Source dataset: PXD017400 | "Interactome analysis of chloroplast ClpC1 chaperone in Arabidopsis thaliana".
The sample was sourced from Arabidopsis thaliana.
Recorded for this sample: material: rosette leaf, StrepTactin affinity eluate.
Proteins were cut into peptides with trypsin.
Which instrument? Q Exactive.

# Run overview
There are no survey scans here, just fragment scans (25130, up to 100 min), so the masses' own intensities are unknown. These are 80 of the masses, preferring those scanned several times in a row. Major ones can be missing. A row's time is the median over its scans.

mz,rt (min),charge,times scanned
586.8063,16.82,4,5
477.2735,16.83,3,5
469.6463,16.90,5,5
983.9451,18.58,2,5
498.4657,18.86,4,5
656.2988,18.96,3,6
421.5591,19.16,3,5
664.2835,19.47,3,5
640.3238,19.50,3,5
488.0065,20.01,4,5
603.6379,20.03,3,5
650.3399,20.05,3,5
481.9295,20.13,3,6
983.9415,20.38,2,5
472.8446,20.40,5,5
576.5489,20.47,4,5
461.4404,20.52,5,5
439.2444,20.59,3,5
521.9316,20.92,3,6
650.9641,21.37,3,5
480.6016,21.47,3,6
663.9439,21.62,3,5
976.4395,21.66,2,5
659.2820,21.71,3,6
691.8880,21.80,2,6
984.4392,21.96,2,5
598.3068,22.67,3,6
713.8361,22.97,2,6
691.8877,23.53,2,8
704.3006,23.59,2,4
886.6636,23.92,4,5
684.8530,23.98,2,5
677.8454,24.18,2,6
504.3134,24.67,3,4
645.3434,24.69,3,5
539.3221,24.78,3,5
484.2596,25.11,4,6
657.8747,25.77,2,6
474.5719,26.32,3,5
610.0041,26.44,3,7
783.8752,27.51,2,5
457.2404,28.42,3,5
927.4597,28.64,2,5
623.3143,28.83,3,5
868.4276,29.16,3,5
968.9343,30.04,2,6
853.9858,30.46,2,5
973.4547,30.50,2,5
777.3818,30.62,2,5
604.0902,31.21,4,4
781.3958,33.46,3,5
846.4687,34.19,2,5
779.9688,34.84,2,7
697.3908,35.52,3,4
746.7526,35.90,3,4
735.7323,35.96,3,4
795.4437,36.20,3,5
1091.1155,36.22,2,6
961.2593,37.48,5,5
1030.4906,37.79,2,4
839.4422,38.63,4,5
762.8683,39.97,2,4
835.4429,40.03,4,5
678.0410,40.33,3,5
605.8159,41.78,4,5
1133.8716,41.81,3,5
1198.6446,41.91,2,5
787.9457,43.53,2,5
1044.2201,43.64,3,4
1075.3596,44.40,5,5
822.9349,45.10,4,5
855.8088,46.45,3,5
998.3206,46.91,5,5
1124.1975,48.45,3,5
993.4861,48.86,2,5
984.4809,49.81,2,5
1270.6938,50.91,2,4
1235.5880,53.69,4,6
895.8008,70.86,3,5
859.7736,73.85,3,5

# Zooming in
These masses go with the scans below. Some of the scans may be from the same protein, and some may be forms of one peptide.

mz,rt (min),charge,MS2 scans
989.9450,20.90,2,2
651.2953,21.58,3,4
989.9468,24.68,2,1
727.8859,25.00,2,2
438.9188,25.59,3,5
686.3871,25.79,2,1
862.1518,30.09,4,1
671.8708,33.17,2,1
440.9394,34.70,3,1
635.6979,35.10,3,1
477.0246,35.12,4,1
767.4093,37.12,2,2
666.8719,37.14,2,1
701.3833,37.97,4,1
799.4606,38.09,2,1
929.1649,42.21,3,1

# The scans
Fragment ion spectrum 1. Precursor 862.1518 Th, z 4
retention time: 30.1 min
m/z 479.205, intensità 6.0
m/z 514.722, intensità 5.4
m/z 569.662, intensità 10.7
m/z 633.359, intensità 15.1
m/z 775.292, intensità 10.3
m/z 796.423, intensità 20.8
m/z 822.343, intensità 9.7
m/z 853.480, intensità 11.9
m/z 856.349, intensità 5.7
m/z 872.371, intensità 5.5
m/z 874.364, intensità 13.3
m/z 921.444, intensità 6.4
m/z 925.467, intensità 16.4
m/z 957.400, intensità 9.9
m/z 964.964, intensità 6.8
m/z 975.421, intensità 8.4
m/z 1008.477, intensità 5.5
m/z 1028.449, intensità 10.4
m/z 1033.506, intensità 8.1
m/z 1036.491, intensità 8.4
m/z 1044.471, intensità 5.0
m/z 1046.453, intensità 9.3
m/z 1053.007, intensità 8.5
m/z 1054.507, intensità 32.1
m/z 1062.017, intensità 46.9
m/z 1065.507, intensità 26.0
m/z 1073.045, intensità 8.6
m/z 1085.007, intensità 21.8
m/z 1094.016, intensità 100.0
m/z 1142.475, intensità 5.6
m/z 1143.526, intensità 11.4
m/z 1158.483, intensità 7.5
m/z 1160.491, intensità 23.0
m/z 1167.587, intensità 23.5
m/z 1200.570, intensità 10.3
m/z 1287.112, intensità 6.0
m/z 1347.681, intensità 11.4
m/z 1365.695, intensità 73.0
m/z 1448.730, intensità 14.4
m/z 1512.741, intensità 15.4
Peptide matches: {"MVGEN(+0.98)NEVTANVGGGSSSNKM(+15.99)PTLEEYGTNLTK": "low, 50%", "MVGENN(+0.98)EVTANVGGGSSSNKM(+15.99)PTLEEYGTNLTK": "low, 45%"}
From: Chaperone protein ClpC1, chloroplastic (CLPC1, Q9FI56)
Assigned peaks for the leading candidate:
* 633.359 = y6
* 775.292 = b7
* 796.423 = y7
* 856.349 = b8-H2O
* 874.364 = b8
* 921.444 = y16++
* 925.467 = y8
* 957.400 = b9-H2O
* 964.964 = y17++
* 975.421 = b9
* 1008.477 = y18++
* 1028.449 = b10-H2O
* 1033.506 = y20-CH4SO++
* 1036.491 = y9-H2O
* 1046.453 = b10
* 1054.507 = y9
* 1062.017 = y21-CH4SO++
* 1065.507 = y20++
* 1085.007 = y21-H2O++
* 1094.016 = y21++
* 1142.475 = b11-H2O
* 1160.491 = b11
* 1167.587 = y10
* 1200.570 = y23++
* 1347.681 = y12-H2O
* 1365.695 = y12
* 1448.730 = y13-CH4SO
* 1512.741 = y13

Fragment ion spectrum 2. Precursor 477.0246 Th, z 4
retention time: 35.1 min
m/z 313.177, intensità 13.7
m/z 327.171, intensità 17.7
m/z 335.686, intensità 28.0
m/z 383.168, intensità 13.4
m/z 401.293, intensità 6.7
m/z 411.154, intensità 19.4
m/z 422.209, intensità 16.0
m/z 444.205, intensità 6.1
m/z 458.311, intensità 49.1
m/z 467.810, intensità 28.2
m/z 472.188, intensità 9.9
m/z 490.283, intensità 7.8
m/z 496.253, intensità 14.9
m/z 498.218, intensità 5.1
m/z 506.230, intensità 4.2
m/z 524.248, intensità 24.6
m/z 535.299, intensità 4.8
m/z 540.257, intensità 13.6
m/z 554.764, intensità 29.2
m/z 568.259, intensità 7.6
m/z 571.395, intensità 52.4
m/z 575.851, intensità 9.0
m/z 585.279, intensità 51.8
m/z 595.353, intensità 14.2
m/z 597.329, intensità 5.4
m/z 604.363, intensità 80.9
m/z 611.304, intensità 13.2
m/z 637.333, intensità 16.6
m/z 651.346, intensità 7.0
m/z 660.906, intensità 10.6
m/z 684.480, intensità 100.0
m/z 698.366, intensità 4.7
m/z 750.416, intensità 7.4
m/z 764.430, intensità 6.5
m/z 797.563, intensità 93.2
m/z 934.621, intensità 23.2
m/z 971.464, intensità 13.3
Peptide matches: {"LGHNYIGSEHLLLGLLR": "very high, 99%"}
From: Chaperone protein ClpC1, chloroplastic (CLPC1, Q9FI56) (or a close relative)
Assigned peaks:
* 401.293 = y3
* 422.209 = b4
* 458.311 = y4
* 467.810 = y8++
* 554.764 = b10++
* 568.259 = b5-NH3
* 571.395 = y5
* 575.851 = y10++
* 585.279 = b5
* 595.353 = y11-H2O++
* 604.363 = y11++
* 611.304 = b11++
* 660.906 = y12++
* 684.480 = y6
* 698.366 = b6
* 797.563 = y7
* 934.621 = y8
* 971.464 = b9

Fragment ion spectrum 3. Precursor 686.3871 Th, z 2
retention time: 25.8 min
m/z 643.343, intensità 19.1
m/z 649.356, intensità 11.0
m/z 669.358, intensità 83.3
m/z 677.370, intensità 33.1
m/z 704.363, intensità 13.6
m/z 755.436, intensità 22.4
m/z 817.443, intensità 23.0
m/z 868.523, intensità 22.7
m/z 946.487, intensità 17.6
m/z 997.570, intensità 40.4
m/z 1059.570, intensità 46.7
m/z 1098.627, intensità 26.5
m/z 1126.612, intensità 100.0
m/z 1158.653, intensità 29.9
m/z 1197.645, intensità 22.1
Peptide matches: {"(+57.02)-RVLELSLEEAR": "high, 85%"}
From: Chaperone protein ClpC1, chloroplastic (CLPC1, Q9FI56) (or a close relative)
Assigned peaks:
* 677.370 = parent-H2O++
* 704.363 = y6
* 755.436 = b6
* 817.443 = y7
* 868.523 = b7
* 946.487 = y8
* 997.570 = b8
* 1059.570 = y9
* 1126.612 = b9
* 1158.653 = y10
* 1197.645 = b10

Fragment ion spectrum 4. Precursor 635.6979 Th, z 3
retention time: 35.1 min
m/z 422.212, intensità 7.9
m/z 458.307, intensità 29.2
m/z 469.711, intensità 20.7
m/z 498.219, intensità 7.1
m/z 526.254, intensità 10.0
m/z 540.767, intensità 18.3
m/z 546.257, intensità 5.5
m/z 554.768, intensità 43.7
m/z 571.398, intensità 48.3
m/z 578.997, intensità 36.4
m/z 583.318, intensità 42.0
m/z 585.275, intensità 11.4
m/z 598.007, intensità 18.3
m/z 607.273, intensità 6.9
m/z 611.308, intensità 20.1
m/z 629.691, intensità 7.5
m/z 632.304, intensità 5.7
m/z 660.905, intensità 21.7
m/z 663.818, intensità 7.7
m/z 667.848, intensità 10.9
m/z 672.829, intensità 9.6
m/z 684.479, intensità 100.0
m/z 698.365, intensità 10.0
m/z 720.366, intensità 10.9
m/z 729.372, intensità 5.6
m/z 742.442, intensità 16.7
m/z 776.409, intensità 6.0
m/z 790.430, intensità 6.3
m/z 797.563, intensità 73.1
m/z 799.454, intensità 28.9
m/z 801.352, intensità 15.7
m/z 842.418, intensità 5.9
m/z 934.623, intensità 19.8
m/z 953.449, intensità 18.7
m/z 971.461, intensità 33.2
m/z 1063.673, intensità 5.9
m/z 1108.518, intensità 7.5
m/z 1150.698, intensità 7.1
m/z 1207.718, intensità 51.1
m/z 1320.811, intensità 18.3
Same neutral mass as scan 2, in a different charge state and at about the same time. Shared peaks include scan 2's b10++, b11++, y4, y5, y6, y7, y8 and y12++.
Peptide matches: {"LGHNYIGSEHLLLGLLR": "very high, 99%"}
From: Chaperone protein ClpC1, chloroplastic (CLPC1, Q9FI56) (or a close relative)
Assigned peaks:
* 422.212 = b4
* 458.307 = y4
* 546.257 = b10-NH3++
* 554.768 = b10++
* 571.398 = y5
* 578.997 = y15+++
* 585.275 = b5
* 611.308 = b11++
* 629.691 = parent-H2O+++
* 660.905 = y12++
* 667.848 = b12++
* 684.479 = y6
* 698.365 = b6
* 742.442 = y13++
* 797.563 = y7
* 799.454 = y14++
* 842.418 = b8
* 934.623 = y8
* 953.449 = b9-H2O
* 971.461 = b9
* 1063.673 = y9
* 1108.518 = b10
* 1150.698 = y10
* 1207.718 = y11
* 1320.811 = y12

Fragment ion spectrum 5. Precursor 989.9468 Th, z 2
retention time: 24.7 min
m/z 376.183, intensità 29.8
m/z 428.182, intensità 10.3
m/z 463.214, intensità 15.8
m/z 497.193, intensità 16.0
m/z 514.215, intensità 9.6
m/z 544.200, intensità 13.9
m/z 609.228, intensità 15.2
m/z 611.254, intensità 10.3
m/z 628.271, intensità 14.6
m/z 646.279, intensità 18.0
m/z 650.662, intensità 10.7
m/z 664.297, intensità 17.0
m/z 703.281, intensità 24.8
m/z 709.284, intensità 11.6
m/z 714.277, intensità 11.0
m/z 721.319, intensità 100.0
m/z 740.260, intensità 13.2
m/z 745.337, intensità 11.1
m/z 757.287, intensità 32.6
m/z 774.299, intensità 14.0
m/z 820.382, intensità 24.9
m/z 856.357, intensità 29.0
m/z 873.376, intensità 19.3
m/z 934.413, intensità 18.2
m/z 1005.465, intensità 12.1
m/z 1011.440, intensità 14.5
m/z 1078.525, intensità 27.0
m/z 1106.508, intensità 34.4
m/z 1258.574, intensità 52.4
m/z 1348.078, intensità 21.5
Peptide matches: {"MVGENNEVTANVGGGSSS(+27.99)NK": "very low, 25%", "MVGENNEVTANVGGGSS(+27.99)SNK": "very low, 10%"}
From: Chaperone protein ClpC1, chloroplastic (CLPC1, Q9FI56), if the peptide is right
Assigned peaks for the leading candidate:
* 376.183 = y3
* 463.214 = y4
* 646.279 = y7-H2O
* 664.297 = y7
* 721.319 = y8
* 757.287 = b7-NH3
* 774.299 = b7
* 820.382 = y9
* 856.357 = b8-NH3
* 873.376 = b8
* 934.413 = y10
* 1005.465 = y11
* 1106.508 = y12
* 1258.574 = b12

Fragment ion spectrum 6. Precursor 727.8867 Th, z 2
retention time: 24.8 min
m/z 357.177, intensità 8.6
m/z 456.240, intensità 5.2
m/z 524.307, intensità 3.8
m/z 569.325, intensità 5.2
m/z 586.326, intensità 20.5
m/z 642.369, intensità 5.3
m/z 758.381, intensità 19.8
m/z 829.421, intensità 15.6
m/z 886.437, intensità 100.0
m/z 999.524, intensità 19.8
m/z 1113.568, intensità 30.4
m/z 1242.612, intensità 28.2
Peptide matches: {"VLENLGAD(+57.02)PSNIR": "high, 90%"}
From: Chaperone protein ClpC1, chloroplastic (CLPC1, Q9FI56) (or a close relative)
Assigned peaks:
* 357.177 = int LEN
* 456.240 = b4
* 569.325 = b5
* 586.326 = y5
* 758.381 = y6
* 829.421 = y7
* 886.437 = y8
* 999.524 = y9
* 1113.568 = y10
* 1242.612 = y11

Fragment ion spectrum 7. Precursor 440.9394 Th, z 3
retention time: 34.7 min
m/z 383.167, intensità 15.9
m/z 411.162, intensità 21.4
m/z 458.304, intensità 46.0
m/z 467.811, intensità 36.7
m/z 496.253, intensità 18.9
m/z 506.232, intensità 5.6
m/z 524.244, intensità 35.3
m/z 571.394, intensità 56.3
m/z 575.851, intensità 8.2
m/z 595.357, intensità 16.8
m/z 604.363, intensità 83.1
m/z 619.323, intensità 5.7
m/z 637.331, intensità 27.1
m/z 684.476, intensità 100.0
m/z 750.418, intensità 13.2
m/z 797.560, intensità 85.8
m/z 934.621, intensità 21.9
Compared with scan 2, the neutral mass is about 584.27 Da lighter. Recurring here: scan 2's y4, y5, y6, y7, y8, y8++, y10++ and y11++.
Peptide matches: {"IGSEHLLLGLLR": "very high, 99%"}
From: Chaperone protein ClpC1, chloroplastic (CLPC1, Q9FI56) (or a close relative)
Assigned peaks:
* 411.162 = int GSEH
* 458.304 = y4
* 467.811 = y8++
* 496.253 = a5
* 506.232 = b5-H2O
* 524.244 = b5
* 571.394 = y5
* 575.851 = y10++
* 595.357 = y11-H2O++
* 604.363 = y11++
* 619.323 = b6-H2O
* 637.331 = b6
* 684.476 = y6
* 750.418 = b7
* 797.560 = y7
* 934.621 = y8

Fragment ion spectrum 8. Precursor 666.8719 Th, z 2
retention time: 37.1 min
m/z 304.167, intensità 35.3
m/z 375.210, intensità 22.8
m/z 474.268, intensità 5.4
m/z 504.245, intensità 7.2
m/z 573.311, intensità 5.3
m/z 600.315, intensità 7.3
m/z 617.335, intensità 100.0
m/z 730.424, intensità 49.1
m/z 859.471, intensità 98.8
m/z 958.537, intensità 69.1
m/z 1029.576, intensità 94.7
Peptide matches: {"GFVAVEIPFTPR": "high, 90%"}
From: Chaperone protein ClpC1, chloroplastic (CLPC1, Q9FI56) (or a close relative)
Assigned peaks:
* 304.167 = b3
* 375.210 = b4
* 474.268 = b5
* 600.315 = y5-NH3
* 617.335 = y5
* 730.424 = y6
* 859.471 = y7
* 958.537 = y8
* 1029.576 = y9

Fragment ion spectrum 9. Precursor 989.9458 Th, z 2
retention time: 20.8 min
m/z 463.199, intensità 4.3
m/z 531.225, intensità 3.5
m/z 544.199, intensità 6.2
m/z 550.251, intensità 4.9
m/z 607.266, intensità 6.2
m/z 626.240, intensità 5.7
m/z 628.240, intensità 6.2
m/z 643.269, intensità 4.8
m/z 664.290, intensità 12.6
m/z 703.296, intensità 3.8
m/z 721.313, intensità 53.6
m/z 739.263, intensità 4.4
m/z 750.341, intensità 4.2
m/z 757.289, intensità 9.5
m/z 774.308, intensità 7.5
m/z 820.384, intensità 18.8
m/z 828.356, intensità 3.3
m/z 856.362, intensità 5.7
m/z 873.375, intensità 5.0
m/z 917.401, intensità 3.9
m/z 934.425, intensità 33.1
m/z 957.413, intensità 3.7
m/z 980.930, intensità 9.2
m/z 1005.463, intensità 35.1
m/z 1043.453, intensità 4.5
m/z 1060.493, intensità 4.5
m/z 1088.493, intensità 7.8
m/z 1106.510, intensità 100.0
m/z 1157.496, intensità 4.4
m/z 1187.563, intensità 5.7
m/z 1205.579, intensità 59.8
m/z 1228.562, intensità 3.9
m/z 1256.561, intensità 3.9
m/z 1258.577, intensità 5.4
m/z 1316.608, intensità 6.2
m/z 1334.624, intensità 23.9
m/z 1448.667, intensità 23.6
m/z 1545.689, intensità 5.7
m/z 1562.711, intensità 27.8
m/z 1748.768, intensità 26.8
Peptide matches: {"MVGENNEVTANVGGGS(+27.99)SSNK": "very low, 30%", "MVGENNEVTANVGGGSS(+27.99)SNK": "very low, 30%", "MVGENNEVTANVGGGSSS(+27.99)NK": "very low, 30%"}
From: Chaperone protein ClpC1, chloroplastic (CLPC1, Q9FI56)
Assigned peaks for the leading candidate:
* 531.225 = b5
* 550.251 = y5
* 607.266 = y6
* 628.240 = b6-NH3
* 664.290 = y7
* 703.296 = y8-H2O
* 721.313 = y8
* 757.289 = b7-NH3
* 774.308 = b7
* 820.384 = y9
* 873.375 = b8
* 917.401 = y10-NH3
* 934.425 = y10
* 1005.463 = y11
* 1088.493 = y12-H2O
* 1106.510 = y12
* 1187.563 = y13-H2O
* 1205.579 = y13
* 1258.577 = b12
* 1316.608 = y14-H2O
* 1334.624 = y14
* 1448.667 = y15
* 1545.689 = y16-NH3
* 1562.711 = y16
* 1748.768 = y18

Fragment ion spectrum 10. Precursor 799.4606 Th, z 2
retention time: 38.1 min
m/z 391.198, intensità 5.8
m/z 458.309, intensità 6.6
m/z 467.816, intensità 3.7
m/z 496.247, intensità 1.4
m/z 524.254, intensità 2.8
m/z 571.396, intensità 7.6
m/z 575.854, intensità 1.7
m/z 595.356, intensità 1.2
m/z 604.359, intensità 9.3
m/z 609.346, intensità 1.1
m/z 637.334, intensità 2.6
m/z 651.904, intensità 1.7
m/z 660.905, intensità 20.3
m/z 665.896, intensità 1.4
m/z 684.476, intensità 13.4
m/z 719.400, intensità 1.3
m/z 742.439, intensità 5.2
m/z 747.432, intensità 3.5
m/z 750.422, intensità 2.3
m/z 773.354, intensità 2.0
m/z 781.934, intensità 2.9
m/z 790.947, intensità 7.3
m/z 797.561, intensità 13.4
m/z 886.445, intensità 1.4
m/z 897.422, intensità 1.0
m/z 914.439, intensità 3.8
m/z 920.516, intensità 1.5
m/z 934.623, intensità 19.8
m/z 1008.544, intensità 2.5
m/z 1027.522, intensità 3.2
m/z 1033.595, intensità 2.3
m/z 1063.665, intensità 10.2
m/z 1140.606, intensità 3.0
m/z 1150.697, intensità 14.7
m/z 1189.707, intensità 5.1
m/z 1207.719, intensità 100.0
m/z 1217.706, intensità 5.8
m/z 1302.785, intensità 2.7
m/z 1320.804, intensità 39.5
Relative to scan 7, this peptide measures about 277.11 Da heavier. Shared peaks include scan 7's y4, y5, y6, y7, y8, y8++, y10++ and y11++. Shifted by that mass: scan 7's b6 to 914.439 (b8 here), b7 to 1027.522 (b9 here).
Peptide matches: {"NYIGSEHLLLGLLR": "very high, 99%"}
From: Chaperone protein ClpC1, chloroplastic (CLPC1, Q9FI56) (or a close relative)
Assigned peaks:
* 391.198 = b3
* 458.309 = y4
* 467.816 = y8++
* 571.396 = y5
* 575.854 = y10++
* 595.356 = y11-H2O++
* 604.359 = y11++
* 651.904 = y12-H2O++
* 660.905 = y12++
* 684.476 = y6
* 742.439 = y13++
* 790.947 = parent-NH3++
* 797.561 = y7
* 886.445 = a8
* 914.439 = b8
* 934.623 = y8
* 1027.522 = b9
* 1063.665 = y9
* 1140.606 = b10
* 1150.697 = y10
* 1189.707 = y11-H2O
* 1207.719 = y11
* 1302.785 = y12-H2O
* 1320.804 = y12

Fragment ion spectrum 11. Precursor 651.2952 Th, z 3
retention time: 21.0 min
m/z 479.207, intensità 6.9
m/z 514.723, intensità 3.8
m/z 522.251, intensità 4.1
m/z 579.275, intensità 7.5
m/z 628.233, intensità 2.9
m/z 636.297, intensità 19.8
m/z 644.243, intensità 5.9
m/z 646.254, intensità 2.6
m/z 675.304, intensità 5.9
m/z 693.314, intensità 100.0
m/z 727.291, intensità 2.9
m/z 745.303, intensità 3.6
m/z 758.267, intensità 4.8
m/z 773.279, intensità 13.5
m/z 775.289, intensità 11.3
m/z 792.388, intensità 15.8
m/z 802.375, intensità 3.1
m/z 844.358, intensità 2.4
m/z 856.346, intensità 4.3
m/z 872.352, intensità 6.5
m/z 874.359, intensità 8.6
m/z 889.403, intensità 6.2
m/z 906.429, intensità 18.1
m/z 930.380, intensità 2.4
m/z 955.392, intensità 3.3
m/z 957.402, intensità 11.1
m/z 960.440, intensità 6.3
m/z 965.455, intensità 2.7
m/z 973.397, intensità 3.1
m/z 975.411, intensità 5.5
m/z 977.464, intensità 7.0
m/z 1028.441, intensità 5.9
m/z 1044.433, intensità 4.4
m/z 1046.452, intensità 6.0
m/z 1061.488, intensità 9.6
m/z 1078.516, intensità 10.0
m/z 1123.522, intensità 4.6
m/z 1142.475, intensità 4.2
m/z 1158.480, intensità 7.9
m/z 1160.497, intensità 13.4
Peptide matches: {"MVGEN(+0.98)NEVTANVGGGSSSNK": "low, 60%", "MVGENN(+0.98)EVTANVGGGSSSNK": "very low, 35%"}
From: Chaperone protein ClpC1, chloroplastic (CLPC1, Q9FI56)
Assigned peaks for the leading candidate:
* 522.251 = y5
* 579.275 = y6
* 628.233 = b6-H2O
* 636.297 = y7
* 646.254 = b6
* 675.304 = y8-H2O
* 693.314 = y8
* 758.267 = b7-NH3
* 775.289 = b7
* 792.388 = y9
* 856.346 = b8-H2O
* 874.359 = b8
* 889.403 = y10-NH3
* 906.429 = y10
* 957.402 = b9-H2O
* 960.440 = y11-NH3
* 975.411 = b9
* 977.464 = y11
* 1028.441 = b10-H2O
* 1046.452 = b10
* 1061.488 = y12-NH3
* 1078.516 = y12
* 1142.475 = b11-H2O
* 1160.497 = b11

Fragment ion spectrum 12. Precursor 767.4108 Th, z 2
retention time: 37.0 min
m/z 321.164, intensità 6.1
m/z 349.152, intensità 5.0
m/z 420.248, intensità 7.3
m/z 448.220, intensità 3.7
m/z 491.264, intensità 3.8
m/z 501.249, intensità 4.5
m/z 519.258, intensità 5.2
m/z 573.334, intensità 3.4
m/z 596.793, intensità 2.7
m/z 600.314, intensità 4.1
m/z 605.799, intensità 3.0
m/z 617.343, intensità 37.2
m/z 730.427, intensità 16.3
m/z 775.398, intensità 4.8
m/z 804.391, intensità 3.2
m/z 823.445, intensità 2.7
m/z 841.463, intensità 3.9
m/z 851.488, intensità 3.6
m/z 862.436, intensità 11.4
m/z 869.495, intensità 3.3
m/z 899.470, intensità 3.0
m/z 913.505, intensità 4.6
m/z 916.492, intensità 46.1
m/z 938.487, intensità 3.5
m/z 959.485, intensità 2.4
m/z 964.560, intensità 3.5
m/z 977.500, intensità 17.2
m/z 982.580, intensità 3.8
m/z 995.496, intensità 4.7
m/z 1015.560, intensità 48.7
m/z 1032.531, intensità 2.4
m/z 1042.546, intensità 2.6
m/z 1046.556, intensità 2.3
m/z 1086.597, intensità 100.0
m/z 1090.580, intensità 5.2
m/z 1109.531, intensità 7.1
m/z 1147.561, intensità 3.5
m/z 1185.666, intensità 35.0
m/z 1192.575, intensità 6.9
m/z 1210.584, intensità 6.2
Peptide matches: {"GSGFVAVE(+57.02)IPFTPR": "low, 40%"}
From: Chaperone protein ClpC1, chloroplastic (CLPC1, Q9FI56) (or a close relative), if the peptide is right
Assigned peaks:
* 349.152 = b4
* 448.220 = b5
* 491.264 = a6
* 501.249 = b6-H2O
* 519.258 = b6
* 600.314 = b7-H2O
* 617.343 = y5
* 730.427 = y6
* 804.391 = b8
* 899.470 = b9-H2O
* 916.492 = y7
* 1015.560 = y8
* 1086.597 = y9
* 1185.666 = y10

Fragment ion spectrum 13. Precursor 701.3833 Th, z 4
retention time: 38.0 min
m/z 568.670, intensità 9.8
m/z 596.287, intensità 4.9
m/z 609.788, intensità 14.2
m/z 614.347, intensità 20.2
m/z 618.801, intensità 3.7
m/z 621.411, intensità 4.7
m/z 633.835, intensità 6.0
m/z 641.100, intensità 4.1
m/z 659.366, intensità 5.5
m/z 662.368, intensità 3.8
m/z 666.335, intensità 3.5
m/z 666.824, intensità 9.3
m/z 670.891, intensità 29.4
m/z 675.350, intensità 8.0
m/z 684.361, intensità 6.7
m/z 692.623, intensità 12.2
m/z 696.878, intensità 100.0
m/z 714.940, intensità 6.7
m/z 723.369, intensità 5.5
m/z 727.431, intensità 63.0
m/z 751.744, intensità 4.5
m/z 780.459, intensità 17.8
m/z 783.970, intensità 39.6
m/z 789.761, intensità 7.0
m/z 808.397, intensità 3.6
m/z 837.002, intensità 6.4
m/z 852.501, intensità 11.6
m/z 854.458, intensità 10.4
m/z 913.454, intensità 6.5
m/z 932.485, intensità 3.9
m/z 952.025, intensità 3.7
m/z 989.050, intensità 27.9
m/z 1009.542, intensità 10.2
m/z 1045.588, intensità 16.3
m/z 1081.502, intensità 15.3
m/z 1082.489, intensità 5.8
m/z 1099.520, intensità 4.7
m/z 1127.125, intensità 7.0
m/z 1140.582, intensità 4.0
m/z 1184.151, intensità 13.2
Peptide matches: {"QLGHNYIGSEHLLLGLLREGEGVAAR": "high, 90%"}
From: Chaperone protein ClpC1, chloroplastic (CLPC1, Q9FI56) (or a close relative)
Assigned peaks:
* 568.670 = y16+++
* 609.788 = b11-H2O++
* 614.347 = y12++
* 618.801 = b11++
* 641.100 = y24++++
* 662.368 = y13-NH3++
* 666.335 = b12-H2O++
* 666.824 = b12-NH3++
* 670.891 = y13++
* 696.878 = parent-H2O++++
* 723.369 = b13-NH3++
* 727.431 = y14++
* 751.744 = y21+++
* 783.970 = y15++
* 789.761 = y22+++
* 852.501 = y16++
* 854.458 = y24+++
* 952.025 = y18-NH3++
* 989.050 = y19++
* 1045.588 = y20++
* 1081.502 = b10-H2O
* 1082.489 = b10-NH3
* 1099.520 = b10
* 1127.125 = y21++
* 1184.151 = y22++

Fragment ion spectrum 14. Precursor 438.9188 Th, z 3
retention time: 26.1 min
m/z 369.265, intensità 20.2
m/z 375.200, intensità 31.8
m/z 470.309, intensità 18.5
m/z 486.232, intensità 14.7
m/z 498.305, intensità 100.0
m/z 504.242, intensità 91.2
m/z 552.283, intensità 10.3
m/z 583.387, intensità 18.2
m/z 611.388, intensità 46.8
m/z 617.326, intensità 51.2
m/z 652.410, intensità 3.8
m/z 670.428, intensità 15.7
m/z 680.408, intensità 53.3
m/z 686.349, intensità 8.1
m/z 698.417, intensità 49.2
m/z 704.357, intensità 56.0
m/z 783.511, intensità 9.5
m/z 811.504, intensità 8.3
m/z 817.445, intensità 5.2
Compared with scan 3, the neutral mass is about 57.03 Da lighter. The peaks in common include that scan's y6 and y7. Moved by the same mass: scan 3's b6 to 698.417, b7 to 811.504.
Peptide matches: {"RVLELSLEEAR": "very high, 99%"}
From: Chaperone protein ClpC1, chloroplastic (CLPC1, Q9FI56) (or a close relative)
Assigned peaks:
* 369.265 = b3
* 375.200 = y3
* 470.309 = a4
* 486.232 = y4-H2O
* 498.305 = b4
* 504.242 = y4
* 611.388 = b5
* 617.326 = y5
* 670.428 = a6
* 680.408 = b6-H2O
* 686.349 = y6-H2O
* 698.417 = b6
* 704.357 = y6
* 783.511 = a7
* 811.504 = b7
* 817.445 = y7

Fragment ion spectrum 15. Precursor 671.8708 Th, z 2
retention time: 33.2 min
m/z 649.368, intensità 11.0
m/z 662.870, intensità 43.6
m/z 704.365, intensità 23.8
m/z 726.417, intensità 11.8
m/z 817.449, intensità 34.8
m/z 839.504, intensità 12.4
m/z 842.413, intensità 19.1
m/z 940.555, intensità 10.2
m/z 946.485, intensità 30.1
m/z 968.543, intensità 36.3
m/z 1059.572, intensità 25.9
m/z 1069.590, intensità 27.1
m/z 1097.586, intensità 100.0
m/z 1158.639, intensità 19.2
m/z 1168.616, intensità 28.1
Against scan 14, the neutral mass is about 27.99 Da heavier. The peaks in common include scan 14's y6 and y7. Shifted by that mass: scan 14's b6 to 726.417, b7 to 839.504.
Peptide matches: {"(+27.99)-RVLELSLEEAR": "high, 85%"}
From: Chaperone protein ClpC1, chloroplastic (CLPC1, Q9FI56) (or a close relative)
Assigned peaks:
* 662.870 = parent-H2O++
* 704.365 = y6
* 726.417 = b6
* 817.449 = y7
* 839.504 = b7
* 940.555 = a8
* 946.485 = y8
* 968.543 = b8
* 1059.572 = y9
* 1069.590 = a9
* 1097.586 = b9
* 1158.639 = y10
* 1168.616 = b10

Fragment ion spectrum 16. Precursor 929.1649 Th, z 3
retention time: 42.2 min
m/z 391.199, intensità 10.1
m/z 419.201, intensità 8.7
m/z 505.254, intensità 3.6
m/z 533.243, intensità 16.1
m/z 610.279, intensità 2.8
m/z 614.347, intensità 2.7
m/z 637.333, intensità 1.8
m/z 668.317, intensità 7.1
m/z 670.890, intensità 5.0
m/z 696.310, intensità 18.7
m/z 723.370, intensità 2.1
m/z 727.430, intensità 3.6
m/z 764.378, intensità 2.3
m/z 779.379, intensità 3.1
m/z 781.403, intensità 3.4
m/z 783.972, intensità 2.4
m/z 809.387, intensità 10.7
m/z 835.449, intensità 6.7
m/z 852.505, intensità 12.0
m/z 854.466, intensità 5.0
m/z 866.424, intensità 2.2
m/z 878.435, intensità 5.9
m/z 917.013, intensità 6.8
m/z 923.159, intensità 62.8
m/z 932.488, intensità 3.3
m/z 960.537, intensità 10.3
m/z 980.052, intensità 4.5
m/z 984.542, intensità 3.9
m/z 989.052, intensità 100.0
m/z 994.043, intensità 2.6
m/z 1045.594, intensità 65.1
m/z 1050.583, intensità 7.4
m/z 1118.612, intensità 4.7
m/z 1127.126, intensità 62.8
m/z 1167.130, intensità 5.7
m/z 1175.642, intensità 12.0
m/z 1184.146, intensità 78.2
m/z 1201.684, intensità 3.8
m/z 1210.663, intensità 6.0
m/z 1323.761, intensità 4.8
Compared with scan 13, the neutral mass is about 17.03 Da lighter. Shared peaks include that scan's y14++, y15++, y16++, y19++, y20++, y21++, y22++ and y24+++. Shifted by that mass, divided by the ion's charge: that scan's b11++ to 610.279.
Peptide matches: {"(-17.03)-QLGHNYIGSEHLLLGLLREGEGVAAR": "high, 90%"}
From: Chaperone protein ClpC1, chloroplastic (CLPC1, Q9FI56) (or a close relative)
Assigned peaks:
* 391.199 = int NYI
* 419.201 = b4
* 505.254 = a5
* 533.243 = b5
* 610.279 = b11++
* 614.347 = y12++
* 668.317 = a6
* 670.890 = y13++
* 696.310 = b6
* 723.370 = b13++
* 727.430 = y14++
* 781.403 = a7
* 783.972 = y15++
* 809.387 = b7
* 835.449 = y23+++
* 852.505 = y16++
* 854.466 = y24+++
* 866.424 = b8
* 917.013 = y17++
* 923.159 = parent-H2O+++
* 960.537 = y18++
* 980.052 = y19-H2O++
* 989.052 = y19++
* 1045.594 = y20++
* 1118.612 = y21-NH3++
* 1127.126 = y21++
* 1175.642 = y22-NH3++
* 1184.146 = y22++
* 1210.663 = y12-NH3
* 1323.761 = y13-NH3

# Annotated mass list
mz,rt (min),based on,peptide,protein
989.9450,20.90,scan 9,MVGENNEVTANVGGGS(+27.99)SSNK (site uncertain),CLPC1
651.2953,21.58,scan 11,MVGEN(+0.98)NEVTANVGGGSSSNK (site uncertain),CLPC1
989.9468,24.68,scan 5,MVGENNEVTANVGGGSSS(+27.99)NK (only a guess),"CLPC1, if the peptide is right"
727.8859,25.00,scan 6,VLENLGAD(+57.02)PSNIR,CLPC1 (or a close relative)
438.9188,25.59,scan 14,RVLELSLEEAR,CLPC1 (or a close relative)
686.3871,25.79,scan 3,(+57.02)-RVLELSLEEAR,CLPC1 (or a close relative)
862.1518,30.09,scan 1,MVGEN(+0.98)NEVTANVGGGSSSNKM(+15.99)PTLEEYGTNLTK (site uncertain),CLPC1
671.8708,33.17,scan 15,(+27.99)-RVLELSLEEAR,CLPC1 (or a close relative)
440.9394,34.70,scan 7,IGSEHLLLGLLR,CLPC1 (or a close relative)
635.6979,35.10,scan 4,LGHNYIGSEHLLLGLLR,CLPC1 (or a close relative)
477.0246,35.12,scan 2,LGHNYIGSEHLLLGLLR,CLPC1 (or a close relative)
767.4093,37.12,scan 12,GSGFVAVE(+57.02)IPFTPR (only a guess),"CLPC1 (or a close relative), if the peptide is right"
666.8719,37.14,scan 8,GFVAVEIPFTPR,CLPC1 (or a close relative)
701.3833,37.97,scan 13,QLGHNYIGSEHLLLGLLREGEGVAAR,CLPC1 (or a close relative)
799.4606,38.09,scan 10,NYIGSEHLLLGLLR,CLPC1 (or a close relative)
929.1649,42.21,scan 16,(-17.03)-QLGHNYIGSEHLLLGLLREGEGVAAR,CLPC1 (or a close relative)

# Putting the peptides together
- Scans 1, 2, 3, 4, 6, 7, 8, 9, 10, 11, 13, 14, 15 and 16: 9 peptides of Chaperone protein ClpC1, chloroplastic (CLPC1, Q9FI56). These scans cover residues 165-176, 179-228 and 234-266 of its 929 residues. 7 of the peptides could also come from a close relative. Scans 5 and 12 may belong here too.